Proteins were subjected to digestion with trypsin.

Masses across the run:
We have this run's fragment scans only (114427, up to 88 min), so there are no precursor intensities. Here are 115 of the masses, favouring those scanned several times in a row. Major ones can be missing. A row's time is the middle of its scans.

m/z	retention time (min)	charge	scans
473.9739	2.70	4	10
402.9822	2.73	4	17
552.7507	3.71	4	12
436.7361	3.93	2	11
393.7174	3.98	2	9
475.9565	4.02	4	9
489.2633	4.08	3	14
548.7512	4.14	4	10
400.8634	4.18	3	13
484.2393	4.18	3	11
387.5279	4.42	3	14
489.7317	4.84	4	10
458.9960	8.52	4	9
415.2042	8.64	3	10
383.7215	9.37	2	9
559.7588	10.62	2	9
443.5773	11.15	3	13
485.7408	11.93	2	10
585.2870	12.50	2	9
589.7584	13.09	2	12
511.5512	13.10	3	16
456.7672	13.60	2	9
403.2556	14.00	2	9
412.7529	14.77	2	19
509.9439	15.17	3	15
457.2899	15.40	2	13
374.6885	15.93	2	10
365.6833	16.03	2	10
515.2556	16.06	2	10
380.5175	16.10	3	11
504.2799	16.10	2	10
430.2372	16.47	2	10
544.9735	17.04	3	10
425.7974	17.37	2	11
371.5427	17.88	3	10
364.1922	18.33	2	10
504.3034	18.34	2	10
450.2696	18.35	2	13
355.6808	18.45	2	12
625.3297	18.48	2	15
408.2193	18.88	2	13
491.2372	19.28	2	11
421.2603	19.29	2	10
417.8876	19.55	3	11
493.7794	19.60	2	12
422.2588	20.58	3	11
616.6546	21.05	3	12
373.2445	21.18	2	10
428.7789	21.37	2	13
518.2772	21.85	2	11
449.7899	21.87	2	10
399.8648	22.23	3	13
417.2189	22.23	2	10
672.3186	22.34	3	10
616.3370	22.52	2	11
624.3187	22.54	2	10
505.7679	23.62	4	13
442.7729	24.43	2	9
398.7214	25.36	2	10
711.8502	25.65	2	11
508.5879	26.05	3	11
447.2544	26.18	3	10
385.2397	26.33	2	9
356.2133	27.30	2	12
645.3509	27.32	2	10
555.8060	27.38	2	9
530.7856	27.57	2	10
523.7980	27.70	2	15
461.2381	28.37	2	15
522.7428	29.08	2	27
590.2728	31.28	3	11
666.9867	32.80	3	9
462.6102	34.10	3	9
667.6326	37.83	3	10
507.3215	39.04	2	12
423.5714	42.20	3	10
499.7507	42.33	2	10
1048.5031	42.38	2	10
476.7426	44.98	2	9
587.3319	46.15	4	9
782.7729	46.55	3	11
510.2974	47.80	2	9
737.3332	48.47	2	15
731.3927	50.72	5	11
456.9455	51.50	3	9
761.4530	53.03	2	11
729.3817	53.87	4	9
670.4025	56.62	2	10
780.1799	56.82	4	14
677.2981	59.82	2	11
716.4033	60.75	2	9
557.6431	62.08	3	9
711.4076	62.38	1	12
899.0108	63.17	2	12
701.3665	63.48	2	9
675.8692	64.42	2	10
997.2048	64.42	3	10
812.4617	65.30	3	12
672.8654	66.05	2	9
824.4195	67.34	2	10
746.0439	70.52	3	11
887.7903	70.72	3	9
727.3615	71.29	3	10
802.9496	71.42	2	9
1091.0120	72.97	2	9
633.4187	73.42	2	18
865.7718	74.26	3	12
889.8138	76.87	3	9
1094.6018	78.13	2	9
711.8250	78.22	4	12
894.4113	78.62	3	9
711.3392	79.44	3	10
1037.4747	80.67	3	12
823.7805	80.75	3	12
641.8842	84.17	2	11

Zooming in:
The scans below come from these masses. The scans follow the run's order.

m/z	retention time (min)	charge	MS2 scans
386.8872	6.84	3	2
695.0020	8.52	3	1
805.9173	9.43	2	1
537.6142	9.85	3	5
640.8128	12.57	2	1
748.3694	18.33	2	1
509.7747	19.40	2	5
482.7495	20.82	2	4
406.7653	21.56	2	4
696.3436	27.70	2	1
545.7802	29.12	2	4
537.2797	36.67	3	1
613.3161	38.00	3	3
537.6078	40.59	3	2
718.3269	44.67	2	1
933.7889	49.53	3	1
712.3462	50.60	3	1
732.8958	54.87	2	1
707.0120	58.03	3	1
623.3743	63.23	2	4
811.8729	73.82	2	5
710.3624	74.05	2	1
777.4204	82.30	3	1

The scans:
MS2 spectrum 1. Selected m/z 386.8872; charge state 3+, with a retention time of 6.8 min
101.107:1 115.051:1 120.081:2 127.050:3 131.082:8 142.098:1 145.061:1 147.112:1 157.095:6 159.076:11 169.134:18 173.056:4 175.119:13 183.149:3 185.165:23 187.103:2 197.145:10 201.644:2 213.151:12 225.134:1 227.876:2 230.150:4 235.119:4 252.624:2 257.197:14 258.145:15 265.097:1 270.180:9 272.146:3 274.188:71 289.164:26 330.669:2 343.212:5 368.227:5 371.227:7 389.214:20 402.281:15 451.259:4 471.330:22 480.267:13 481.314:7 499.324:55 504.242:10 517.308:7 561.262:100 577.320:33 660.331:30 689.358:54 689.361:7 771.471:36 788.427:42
Likeliest peptide: KTGVIVGDDVR
Certainty: near certain, 99%
Ion assignments: y5 561.262, y2 274.188, b5 499.324, y6 660.331, a5 471.330, y3 389.214, TGV internal 258.145, y1 175.119, TG internal 159.076, y4 504.242, GVI internal 270.180, TG-28 internal 131.082, b5-18 481.314, TGVI internal 371.227, GV internal 157.095, b4-18 368.227, b2 230.150, GD internal 173.056, y6^2 330.669, y4^2 252.624, GD-28 internal 145.061, a1 101.107

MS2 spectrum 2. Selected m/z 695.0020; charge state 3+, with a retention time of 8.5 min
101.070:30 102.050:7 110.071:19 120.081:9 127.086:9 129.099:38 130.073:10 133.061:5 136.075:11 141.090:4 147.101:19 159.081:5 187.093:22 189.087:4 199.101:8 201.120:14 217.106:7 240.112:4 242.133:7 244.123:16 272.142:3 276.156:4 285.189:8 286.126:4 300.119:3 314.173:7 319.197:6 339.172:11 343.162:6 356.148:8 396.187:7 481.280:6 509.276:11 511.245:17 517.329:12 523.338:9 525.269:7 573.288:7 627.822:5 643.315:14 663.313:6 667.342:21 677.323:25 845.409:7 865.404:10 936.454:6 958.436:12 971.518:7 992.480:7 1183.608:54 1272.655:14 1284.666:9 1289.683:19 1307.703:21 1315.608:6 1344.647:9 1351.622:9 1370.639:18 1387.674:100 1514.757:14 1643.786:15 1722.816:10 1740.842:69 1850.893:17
Likeliest peptide: VDQPEETTPDNGRLPDATK
Certainty: very likely, 90%
Ion assignments: y16 1740.842, y11 1183.608, immonium Q 101.070, y17-18 1850.893, y15 1643.786, y14 1514.757, y16-18 1722.816, y12 1284.666, PEE internal 356.148, y9 971.518, y18^2 992.480, y6-17^2 314.173, y3 319.197, b3 343.162

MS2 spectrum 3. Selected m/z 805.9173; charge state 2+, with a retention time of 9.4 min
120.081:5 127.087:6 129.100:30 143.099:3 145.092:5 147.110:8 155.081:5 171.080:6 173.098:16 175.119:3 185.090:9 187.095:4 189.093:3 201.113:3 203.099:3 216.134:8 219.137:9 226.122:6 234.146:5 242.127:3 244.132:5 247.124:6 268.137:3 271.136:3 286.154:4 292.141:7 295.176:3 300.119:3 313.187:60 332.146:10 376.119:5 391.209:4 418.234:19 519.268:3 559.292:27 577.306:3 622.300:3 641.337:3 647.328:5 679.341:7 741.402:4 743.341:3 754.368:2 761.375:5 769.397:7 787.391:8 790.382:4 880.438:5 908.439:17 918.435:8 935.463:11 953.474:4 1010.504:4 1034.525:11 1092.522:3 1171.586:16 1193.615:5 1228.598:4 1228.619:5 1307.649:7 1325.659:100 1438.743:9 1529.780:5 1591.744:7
Likeliest peptide: TAIPGHVQQGGFPSSK
Certainty: near certain, 99%
Ion assignments: y13 1325.659, b6-18 559.292, y4 418.234, y11 1171.586, y10 1034.525, y9 935.463, y14 1438.743, y2-18 216.134, y1 147.110, y9-17 918.435, y7 679.341, y13-18 1307.649, PGH internal 292.141, b12 1193.615, y2 234.146, b2-18 155.081, PGHVQQ internal 647.328, immonium F 120.081, y8-17 790.382, y12 1228.598, PGHV internal 391.209, PGHVQ internal 519.268, b6 577.306

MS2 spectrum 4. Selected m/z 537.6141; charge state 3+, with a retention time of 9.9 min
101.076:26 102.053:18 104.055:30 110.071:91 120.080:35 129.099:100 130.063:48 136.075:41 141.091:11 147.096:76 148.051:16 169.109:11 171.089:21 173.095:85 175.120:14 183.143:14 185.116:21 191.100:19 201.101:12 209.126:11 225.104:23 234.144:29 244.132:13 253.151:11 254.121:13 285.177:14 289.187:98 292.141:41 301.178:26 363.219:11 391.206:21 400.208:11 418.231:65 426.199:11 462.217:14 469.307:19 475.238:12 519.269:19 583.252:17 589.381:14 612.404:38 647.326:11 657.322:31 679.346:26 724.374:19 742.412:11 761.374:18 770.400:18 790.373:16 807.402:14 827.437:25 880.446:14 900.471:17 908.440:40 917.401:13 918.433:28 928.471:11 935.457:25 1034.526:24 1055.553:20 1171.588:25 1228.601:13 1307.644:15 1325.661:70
Same neutral mass as scan 3, in a different charge state and at about the same time. Recurring here: that scan's y2, y4, y7, y9, y10, y11, y12 and y13.
Likeliest peptide: TAIPGHVQQGGFPSSK
Certainty: near certain, 99%
Ion assignments: immonium H 110.071, b2 173.095, y13 1325.661, y4 418.231, PGH internal 292.141, immonium F 120.080, y2 234.144, y9-17 918.433, y7 679.346, y9 935.457, y11 1171.588, y10 1034.526, PGHVQ internal 519.269, y8-17 790.373, y13-18 1307.644, y8 807.402, y12 1228.601, y4-17^2 201.101, PGHVQQ internal 647.326

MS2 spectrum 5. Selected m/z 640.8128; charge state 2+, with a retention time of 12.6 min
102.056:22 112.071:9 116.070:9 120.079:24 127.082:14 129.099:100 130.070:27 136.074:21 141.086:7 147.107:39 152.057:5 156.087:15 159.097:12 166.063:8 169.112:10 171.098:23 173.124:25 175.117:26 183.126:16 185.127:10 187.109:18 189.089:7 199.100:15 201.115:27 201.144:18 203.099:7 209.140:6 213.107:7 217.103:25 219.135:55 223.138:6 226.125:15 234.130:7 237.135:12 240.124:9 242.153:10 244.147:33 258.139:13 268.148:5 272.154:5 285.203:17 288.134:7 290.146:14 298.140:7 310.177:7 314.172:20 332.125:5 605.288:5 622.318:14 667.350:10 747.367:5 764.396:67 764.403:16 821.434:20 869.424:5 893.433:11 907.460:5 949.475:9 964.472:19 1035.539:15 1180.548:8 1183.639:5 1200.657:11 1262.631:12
Likeliest peptide: VSEAEPSYLER as its M+1 isotope
Certainty: near certain, 99%
Ion assignments: y6 764.396, y1 175.117, immonium E 102.056, immonium Y 136.074, y8 964.472, b2 187.109, y7 893.433, y5 667.350, y10 1180.548, b3-18 298.140, y6-17 747.367

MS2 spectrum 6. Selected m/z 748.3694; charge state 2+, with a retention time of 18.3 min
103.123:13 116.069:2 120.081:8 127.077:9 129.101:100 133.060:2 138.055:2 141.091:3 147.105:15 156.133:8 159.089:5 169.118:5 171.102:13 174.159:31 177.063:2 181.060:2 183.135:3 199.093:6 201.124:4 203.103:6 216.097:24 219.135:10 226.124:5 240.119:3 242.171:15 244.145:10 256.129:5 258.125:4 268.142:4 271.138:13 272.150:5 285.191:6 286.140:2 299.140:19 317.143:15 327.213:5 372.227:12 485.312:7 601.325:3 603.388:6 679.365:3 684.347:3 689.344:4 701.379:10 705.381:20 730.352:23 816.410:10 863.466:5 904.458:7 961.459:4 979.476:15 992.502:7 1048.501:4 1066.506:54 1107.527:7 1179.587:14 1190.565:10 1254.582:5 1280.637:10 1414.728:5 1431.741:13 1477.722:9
Likeliest peptide: TNTISYDSELGPAK
Certainty: near certain, 99%
Ion assignments: y1-18 129.101, y10 1066.506, b2 216.097, b3-18 299.140, b3 317.143, y9 979.476, y11 1179.587, y4 372.227, y7 701.379, y8 816.410, y12 1280.637, y5 485.312, y10-18 1048.501, y2-17 201.124, y9-18 961.459, y7-17 684.347

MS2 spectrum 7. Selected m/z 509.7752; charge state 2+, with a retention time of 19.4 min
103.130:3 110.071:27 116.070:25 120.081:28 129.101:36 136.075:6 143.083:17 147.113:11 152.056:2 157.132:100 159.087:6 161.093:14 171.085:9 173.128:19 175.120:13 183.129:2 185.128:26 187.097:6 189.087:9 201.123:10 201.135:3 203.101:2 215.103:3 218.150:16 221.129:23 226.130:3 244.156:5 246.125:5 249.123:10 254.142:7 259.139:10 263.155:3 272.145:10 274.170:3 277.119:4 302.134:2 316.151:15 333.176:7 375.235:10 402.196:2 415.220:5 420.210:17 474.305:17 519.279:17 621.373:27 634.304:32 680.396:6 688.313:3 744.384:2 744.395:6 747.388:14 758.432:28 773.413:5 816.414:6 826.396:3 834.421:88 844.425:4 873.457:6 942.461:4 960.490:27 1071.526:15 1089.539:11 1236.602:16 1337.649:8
Likeliest peptide: AISLDVSDAK
Certainty: near certain, 99%
Ion assignments: a2 157.132, y8 834.421, y1-18 129.101, y6 634.304, b2 185.128, y5 519.279, y4 420.210, y2 218.150, y3-17 316.151, y7 747.388, y1 147.113, y2-17 201.123, y3 333.176, y8-18 816.414, SLDV internal 415.220, DV internal 215.103, DVS internal 302.134, y4-18 402.196

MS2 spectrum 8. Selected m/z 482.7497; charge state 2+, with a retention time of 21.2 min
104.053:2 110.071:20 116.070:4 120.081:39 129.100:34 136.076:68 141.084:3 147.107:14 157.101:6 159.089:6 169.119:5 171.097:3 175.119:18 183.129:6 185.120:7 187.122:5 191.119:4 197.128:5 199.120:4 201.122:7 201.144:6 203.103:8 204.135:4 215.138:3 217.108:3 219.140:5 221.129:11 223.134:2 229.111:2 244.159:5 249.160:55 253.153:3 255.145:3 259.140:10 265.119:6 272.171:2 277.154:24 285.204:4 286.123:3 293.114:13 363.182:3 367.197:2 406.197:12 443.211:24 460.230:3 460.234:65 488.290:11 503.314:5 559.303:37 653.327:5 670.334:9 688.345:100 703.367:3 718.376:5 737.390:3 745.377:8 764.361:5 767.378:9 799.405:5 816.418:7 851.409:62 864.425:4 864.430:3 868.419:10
Likeliest peptide: IYEVPGMR
Certainty: near certain, 99%
Ion assignments: y6 688.345, immonium Y 136.076, y4 460.234, y7 851.409, a2 249.160, y5 559.303, b2 277.154, y4-17 443.211, y1 175.119, YE internal 293.114, b3 406.197, y6-18 670.334, YE-28 internal 265.119, VP internal 197.128, y3 363.182, PGM internal 286.123, immonium M 104.053

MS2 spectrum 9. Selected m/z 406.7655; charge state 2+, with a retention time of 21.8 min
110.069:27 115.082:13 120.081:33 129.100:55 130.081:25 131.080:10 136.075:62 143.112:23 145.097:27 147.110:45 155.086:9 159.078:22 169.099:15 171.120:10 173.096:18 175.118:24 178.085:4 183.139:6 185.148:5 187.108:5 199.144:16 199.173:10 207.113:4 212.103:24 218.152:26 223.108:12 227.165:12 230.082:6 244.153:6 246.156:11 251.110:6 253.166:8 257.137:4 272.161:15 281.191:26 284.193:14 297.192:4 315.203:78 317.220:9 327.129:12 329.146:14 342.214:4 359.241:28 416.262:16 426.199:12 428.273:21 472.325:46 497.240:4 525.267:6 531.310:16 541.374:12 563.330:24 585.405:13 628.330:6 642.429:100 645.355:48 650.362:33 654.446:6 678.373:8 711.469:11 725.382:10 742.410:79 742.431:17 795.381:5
Likeliest peptide: TGLLIPAK
Certainty: near certain, 99%
Ion assignments: y3 315.203, y1 147.110, y2 218.152, b2 159.078, b3 272.161, y5 541.374, y7 711.469, a2 131.080, y6 654.446, y3-18 297.192
Probable second peptide in the scan: YSFGLAR [z=2] - y1 175.118, y2 246.156, y3 359.241, y4 416.262, y5 563.330, y6 650.362

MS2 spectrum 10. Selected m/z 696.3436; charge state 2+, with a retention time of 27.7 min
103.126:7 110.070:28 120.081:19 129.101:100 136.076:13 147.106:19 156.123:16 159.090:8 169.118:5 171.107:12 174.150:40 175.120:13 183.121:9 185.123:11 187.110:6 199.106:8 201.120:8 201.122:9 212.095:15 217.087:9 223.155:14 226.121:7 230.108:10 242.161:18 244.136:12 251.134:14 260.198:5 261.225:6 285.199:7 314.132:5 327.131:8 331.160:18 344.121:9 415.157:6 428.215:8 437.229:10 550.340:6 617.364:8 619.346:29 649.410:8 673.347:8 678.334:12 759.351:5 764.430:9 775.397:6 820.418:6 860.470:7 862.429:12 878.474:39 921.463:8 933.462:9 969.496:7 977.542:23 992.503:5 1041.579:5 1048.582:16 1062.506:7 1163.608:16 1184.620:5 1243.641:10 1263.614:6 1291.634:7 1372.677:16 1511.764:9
Likeliest peptide: NNDAVNDVIYVR
Certainty: very likely, 90%
Ion assignments: y7 878.474, y8 977.542, y10 1163.608, y9 1048.582, immonium Y 136.076, y1 175.120, y6 764.430, b3 344.121, VNDV internal 428.215, y5 649.410, y7-18 860.470, b4 415.157, y4 550.340

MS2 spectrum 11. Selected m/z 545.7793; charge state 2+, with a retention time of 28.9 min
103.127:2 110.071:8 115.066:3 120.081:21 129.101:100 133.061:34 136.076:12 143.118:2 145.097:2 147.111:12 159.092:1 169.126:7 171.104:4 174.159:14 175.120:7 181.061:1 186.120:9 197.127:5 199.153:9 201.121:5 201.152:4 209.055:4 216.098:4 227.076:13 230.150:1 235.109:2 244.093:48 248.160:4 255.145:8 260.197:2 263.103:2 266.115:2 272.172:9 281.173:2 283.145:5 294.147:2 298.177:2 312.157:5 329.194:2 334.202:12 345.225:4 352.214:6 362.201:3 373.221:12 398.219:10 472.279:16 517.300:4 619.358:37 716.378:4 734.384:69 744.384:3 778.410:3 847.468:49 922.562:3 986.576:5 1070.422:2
Likeliest peptide: DQIDFVTPR
Certainty: near certain, 99%
Ion assignments: y6 734.384, y7 847.468, b2 244.093, y5 619.358, immonium F 120.081, y3 373.221, y2 272.172, y2-17 255.145, y1 175.120, VT internal 201.121, a2 216.098, y6-18 716.378, VTP internal 298.177, DF-28 internal 235.109, DF internal 263.103

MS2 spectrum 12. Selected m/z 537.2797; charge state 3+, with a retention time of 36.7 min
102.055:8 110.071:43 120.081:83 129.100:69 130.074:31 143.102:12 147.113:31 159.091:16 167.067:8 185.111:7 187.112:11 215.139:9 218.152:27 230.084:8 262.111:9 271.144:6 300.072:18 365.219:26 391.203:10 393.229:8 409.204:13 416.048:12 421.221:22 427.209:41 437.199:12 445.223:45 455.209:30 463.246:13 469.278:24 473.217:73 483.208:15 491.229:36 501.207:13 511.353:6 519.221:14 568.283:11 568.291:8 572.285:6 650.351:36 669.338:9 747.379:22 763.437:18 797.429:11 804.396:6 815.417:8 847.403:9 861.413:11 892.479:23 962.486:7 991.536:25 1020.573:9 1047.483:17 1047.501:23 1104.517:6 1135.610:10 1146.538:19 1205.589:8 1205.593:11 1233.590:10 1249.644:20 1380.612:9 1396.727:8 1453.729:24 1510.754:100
Likeliest peptide: VGGFNDKEIGEVFAK
Certainty: near certain, 99%
Ion assignments: y14 1510.754, immonium F 120.081, a2 129.100, y6 650.351, y1 147.113, y2 218.152, y3 365.219, y13 1453.729, y8 892.479, y14-17^2 747.379, y11 1249.644, b11 1146.538, y7 763.437, y10 1135.610, b8 847.403, y9 1020.573, y12 1396.727, immonium E 102.055

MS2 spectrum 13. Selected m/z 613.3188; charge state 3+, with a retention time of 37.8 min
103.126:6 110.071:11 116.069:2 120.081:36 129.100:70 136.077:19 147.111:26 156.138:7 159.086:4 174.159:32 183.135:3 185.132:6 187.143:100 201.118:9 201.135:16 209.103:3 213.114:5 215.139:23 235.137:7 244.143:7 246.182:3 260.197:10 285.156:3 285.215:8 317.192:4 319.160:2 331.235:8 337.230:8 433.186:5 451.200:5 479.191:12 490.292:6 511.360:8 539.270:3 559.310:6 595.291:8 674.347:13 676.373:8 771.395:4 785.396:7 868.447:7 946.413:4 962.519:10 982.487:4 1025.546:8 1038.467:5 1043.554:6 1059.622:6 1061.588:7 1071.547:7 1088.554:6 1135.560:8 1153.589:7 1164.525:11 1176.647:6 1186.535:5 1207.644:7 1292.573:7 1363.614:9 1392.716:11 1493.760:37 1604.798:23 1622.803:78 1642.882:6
Likeliest peptide: TLETSEDRDLFAQALK as its M+1 isotope
Certainty: near certain, 99%
Ion assignments: a2 187.143, y14 1622.803, y13 1493.760, immonium F 120.081, y1 147.111, y14-18 1604.798, b2 215.139, y12 1392.716, y2 260.197, y3 331.235, y15^2 868.447, y10 1176.647

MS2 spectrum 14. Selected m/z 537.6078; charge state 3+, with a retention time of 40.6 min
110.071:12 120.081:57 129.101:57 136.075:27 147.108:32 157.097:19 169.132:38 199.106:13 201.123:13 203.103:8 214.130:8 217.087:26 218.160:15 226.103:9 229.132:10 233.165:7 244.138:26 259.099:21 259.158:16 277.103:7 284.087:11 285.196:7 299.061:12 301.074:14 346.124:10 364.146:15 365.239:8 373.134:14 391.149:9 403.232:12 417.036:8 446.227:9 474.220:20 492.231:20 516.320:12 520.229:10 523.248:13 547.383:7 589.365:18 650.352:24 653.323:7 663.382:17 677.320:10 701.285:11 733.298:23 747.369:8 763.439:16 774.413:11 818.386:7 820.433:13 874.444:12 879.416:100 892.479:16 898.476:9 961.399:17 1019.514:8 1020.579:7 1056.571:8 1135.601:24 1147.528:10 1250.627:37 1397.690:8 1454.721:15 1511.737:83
Against scan 12, this peptide measures about 0.98 Da heavier. Shared peaks include scan 12's y6, y7, y8, y9 and y10. Shifted by that mass: that scan's b11 to 1147.528, y11 to 1250.627, y12 to 1397.690, y13 to 1454.721, y14 to 1511.737.
Likeliest peptide: VGGFN[Deamidated]DKEIGEVFAK
Certainty: very likely, 95%
Ion assignments: y14 1511.737, a2 129.101, immonium F 120.081, y11 1250.627, y10 1135.601, y6 650.352, b2 157.097, y7 763.439, y8 892.479, y13 1454.721, y2-17 201.123, b11 1147.528, y14-18^2 747.369, y12 1397.690, y9 1020.579

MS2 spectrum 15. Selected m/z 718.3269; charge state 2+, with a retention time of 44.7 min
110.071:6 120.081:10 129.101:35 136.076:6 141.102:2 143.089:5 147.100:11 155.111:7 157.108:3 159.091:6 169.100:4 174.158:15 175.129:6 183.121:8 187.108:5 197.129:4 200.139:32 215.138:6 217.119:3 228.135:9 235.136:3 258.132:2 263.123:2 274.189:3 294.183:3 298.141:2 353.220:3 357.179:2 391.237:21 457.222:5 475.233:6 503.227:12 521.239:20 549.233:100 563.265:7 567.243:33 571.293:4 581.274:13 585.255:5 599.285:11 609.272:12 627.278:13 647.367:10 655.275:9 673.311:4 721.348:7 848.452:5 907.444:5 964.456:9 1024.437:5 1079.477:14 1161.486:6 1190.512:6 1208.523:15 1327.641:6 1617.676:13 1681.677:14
Likeliest peptide: NLEDGWNTDPFK
Certainty: near certain, 99%
Ion assignments: a2 200.139, y3 391.237, y10 1208.523, y9 1079.477, immonium F 120.081, y8 964.456, b2 228.135, y6 721.348, immonium W 159.091, y10-18 1190.512, y7 907.444, y2 294.183, b3 357.179

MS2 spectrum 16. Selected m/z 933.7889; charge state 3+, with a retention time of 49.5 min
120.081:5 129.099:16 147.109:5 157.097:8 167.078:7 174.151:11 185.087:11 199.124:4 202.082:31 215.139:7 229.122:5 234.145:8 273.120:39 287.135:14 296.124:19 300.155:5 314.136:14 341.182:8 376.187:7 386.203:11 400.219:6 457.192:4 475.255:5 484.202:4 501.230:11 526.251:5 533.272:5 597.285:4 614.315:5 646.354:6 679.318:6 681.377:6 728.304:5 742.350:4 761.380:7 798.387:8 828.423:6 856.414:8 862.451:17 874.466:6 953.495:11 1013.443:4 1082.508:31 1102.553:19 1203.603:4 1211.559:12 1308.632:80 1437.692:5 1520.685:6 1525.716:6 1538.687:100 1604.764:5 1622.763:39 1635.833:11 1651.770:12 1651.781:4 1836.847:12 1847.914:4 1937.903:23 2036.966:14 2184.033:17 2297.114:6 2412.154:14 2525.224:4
Likeliest peptide: SNAIDLFVTGQIPTEEPEKSDYESK as its M+2 isotope
Certainty: near certain, 99%
Ion assignments: y13 1538.687, b3 273.120, y9 1082.508, b2 202.082, y17 1937.903, y19 2184.033, y18 2036.966, TGQ internal 287.135, y21 2412.154, y16 1836.847, y14 1651.770, b5 501.230, b4 386.203, y7 856.414, y2 234.145, b7 761.380, DLF internal 376.187, y13-18 1520.685, y20 2297.114, TGQI internal 400.219, y4 526.251, immonium F 120.081, y6 728.304, b6 614.315, DLFV internal 475.255, AID internal 300.155, y22 2525.224, b6-17 597.285, b5-17 484.202, PTEE internal 457.192

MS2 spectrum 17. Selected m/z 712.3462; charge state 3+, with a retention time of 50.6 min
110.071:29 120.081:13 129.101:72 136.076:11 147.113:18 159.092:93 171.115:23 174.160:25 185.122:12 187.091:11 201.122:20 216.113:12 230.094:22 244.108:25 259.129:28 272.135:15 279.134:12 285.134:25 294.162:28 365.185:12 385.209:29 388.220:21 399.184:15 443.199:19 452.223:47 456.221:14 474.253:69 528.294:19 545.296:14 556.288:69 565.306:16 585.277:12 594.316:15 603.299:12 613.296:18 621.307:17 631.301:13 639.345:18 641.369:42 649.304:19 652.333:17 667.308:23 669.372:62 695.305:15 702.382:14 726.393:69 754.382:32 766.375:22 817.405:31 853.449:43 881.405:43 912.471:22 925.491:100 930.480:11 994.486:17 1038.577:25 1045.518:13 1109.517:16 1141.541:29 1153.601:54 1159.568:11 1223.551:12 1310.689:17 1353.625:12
Likeliest peptide: HFSALIGWNDLDNSISAM[Oxidation]K
Certainty: near certain, 99%
Ion assignments: immonium W 159.092, y1-18 129.101, b5 556.288, b7 726.393, b6 669.372, y8 881.405, y8-64 817.405, immonium H 110.071, b10 1141.541, b2 285.134, y7 766.375, b8 912.471, y4-64 388.220, b4 443.199, a5 528.294, y1 147.113, y6 652.333, y9 994.486, y5 565.306, y10 1109.517, y7-64 702.382, immonium F 120.081, y10-64 1045.518, y11 1223.551, y3 365.185

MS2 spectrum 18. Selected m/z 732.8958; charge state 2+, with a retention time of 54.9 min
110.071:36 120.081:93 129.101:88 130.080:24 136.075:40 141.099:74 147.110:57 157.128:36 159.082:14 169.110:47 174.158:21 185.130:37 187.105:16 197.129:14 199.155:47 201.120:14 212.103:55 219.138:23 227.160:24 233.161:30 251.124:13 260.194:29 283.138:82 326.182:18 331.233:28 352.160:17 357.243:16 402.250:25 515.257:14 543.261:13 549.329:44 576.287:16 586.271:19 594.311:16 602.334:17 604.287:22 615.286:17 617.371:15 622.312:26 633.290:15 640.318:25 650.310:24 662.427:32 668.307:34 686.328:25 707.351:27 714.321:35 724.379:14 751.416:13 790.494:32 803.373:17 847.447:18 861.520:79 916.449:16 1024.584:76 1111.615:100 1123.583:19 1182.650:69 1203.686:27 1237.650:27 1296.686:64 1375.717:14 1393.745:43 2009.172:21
Likeliest peptide: APNASYAQIFAALK
Certainty: near certain, 99%
Ion assignments: y10 1111.615, immonium F 120.081, y1-18 129.101, b3 283.138, y8 861.520, y9 1024.584, y11 1182.650, y12 1296.686, PN internal 212.103, y5 549.329, y13 1393.745, immonium Y 136.075, AL internal 185.130, y7 790.494, y6 662.427, y2 260.194, y3 331.233, b6-18 586.271, b8 803.373, b9 916.449, precursor-17^2 724.379, y13-18 1375.717

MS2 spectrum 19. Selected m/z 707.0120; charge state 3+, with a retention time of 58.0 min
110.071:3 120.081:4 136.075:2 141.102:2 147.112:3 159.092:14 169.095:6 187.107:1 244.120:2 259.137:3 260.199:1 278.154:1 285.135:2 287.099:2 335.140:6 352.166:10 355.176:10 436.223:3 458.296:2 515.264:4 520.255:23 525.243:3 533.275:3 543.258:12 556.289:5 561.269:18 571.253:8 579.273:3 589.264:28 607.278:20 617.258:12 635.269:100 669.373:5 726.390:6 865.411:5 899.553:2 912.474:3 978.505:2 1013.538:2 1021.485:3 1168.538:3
Relative to scan 17, the neutral mass is about 16.00 Da lighter. The peaks in common include that scan's b2, b5, b6, b7, b8 and y1. Shifted by that mass: that scan's y8 to 865.411.
Likeliest peptide: HFSALIGWNDLDNSISAMK
Certainty: near certain, 99%
Ion assignments: immonium W 159.092, b7 726.390, b6 669.373, b5 556.289, y8 865.411, immonium F 120.081, y1 147.112, y4 436.223, b8 912.474, immonium H 110.071, b2 285.135, y2 278.154

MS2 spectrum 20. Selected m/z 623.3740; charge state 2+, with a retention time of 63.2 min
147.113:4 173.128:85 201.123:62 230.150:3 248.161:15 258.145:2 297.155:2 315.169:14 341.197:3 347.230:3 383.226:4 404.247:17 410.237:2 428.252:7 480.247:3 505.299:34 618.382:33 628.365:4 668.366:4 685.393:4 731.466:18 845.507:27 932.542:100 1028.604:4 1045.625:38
Likeliest peptide: SLISNLITGVTK
Certainty: near certain, 99%
Ion assignments: y9 932.542, a2 173.128, b2 201.123, y10 1045.625, y5 505.299, y6 618.382, y8 845.507, y7 731.466, y4 404.247, y2 248.161, ISN internal 315.169, LISN internal 428.252, b4-18 383.226, y10-17 1028.604, y1 147.113, b6 628.365, y2-18 230.150, y3 347.230, ISN-18 internal 297.155, TGV internal 258.145

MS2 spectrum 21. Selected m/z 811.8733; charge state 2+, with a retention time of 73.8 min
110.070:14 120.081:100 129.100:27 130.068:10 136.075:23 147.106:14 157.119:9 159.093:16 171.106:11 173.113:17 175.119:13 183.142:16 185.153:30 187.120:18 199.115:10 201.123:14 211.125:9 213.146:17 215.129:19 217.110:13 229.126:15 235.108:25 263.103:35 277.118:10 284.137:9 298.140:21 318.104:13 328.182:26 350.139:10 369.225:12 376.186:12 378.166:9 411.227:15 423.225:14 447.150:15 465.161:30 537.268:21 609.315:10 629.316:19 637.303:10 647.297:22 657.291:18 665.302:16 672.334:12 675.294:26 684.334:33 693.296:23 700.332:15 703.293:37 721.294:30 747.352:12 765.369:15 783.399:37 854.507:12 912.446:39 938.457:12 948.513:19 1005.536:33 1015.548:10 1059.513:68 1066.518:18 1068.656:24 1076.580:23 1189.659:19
Likeliest peptide: FDSDVFEVFNFEK
Certainty: near certain, 99%
Ion assignments: immonium F 120.081, y8 1059.513, y7 912.446, y6 783.399, b2 263.103, y5 684.334, b4 465.161, a2 235.108, b6-18 693.296, y4 537.268, b4-18 447.150, y3 423.225, VFE internal 376.186, y10^2 637.303, b3 350.139

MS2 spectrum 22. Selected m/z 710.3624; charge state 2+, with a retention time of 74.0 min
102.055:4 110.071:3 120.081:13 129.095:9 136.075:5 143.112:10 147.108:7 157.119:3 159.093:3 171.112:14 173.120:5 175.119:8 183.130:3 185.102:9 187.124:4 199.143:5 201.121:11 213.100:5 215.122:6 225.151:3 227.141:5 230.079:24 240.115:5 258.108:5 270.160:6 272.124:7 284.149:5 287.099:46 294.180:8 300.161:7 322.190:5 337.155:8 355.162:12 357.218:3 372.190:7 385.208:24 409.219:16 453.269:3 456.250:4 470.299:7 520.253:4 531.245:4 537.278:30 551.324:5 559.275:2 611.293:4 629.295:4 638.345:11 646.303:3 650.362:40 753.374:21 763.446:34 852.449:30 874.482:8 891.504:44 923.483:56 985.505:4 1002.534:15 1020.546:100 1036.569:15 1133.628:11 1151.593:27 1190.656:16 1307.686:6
Likeliest peptide: DNGIEQLIQSFR
Certainty: near certain, 99%
Ion assignments: y8 1020.546, b3 287.099, y7 891.504, y5 650.362, y6 763.446, y4 537.278, b2 230.079, y10 1190.656, y3 409.219, y8-18 1002.534, immonium F 120.081, y9 1133.628, y7-17 874.482, y1 175.119, EQ internal 258.108, y2 322.190, immonium E 102.055, y4-17 520.253
Probable second peptide in the scan: LGVDIAVDSTGVFK [z=2] - b2 171.112, y2 294.180, b4 385.208, y7 753.374, y8 852.449, y9 923.483, y10 1036.569, y11 1151.593, y13 1307.686

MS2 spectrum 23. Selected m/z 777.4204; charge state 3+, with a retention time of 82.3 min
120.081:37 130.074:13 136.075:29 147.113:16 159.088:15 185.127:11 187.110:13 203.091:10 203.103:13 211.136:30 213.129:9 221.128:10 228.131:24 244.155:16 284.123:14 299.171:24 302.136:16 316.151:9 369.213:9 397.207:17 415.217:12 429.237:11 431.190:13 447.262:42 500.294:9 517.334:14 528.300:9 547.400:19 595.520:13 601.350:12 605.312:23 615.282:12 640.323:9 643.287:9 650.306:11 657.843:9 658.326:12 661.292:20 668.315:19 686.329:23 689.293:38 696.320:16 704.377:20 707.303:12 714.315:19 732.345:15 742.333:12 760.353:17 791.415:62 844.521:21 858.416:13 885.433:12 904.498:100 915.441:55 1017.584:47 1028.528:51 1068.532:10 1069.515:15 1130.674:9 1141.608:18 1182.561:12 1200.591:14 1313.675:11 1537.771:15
Likeliest peptide: INALNSATEATNLILSVDETIK
Certainty: very likely, 90%
Ion assignments: y8 904.498, y7 791.415, y9 1017.584, b3 299.171, b2 228.131, y5 605.312, y6 704.377, y1 147.113, ATE internal 302.136, b11-17 1069.515, b12 1200.591, ATE-18 internal 284.123, b12-18 1182.561, LSVD internal 415.217, b13 1313.675, b11-18 1068.532, y9-18^2 500.294, y10 1130.674

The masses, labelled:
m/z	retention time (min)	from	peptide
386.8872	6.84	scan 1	KTGVIVGDDVR
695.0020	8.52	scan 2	VDQPEETTPDNGRLPDATK
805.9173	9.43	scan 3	TAIPGHVQQGGFPSSK
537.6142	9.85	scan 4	TAIPGHVQQGGFPSSK
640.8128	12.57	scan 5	VSEAEPSYLER as its M+1 isotope
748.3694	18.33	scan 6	TNTISYDSELGPAK
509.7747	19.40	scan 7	AISLDVSDAK
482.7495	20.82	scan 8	IYEVPGMR
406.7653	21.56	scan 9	TGLLIPAK
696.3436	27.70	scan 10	NNDAVNDVIYVR
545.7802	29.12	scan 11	DQIDFVTPR
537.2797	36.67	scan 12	VGGFNDKEIGEVFAK
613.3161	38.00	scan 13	TLETSEDRDLFAQALK as its M+1 isotope
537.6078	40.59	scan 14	VGGFN[Deamidated]DKEIGEVFAK
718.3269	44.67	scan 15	NLEDGWNTDPFK
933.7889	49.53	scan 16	SNAIDLFVTGQIPTEEPEKSDYESK as its M+2 isotope
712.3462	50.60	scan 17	HFSALIGWNDLDNSISAM[Oxidation]K
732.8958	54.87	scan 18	APNASYAQIFAALK
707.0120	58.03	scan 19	HFSALIGWNDLDNSISAMK
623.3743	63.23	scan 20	SLISNLITGVTK
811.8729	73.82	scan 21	FDSDVFEVFNFEK
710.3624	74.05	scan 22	DNGIEQLIQSFR
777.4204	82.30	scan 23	INALNSATEATNLILSVDETIK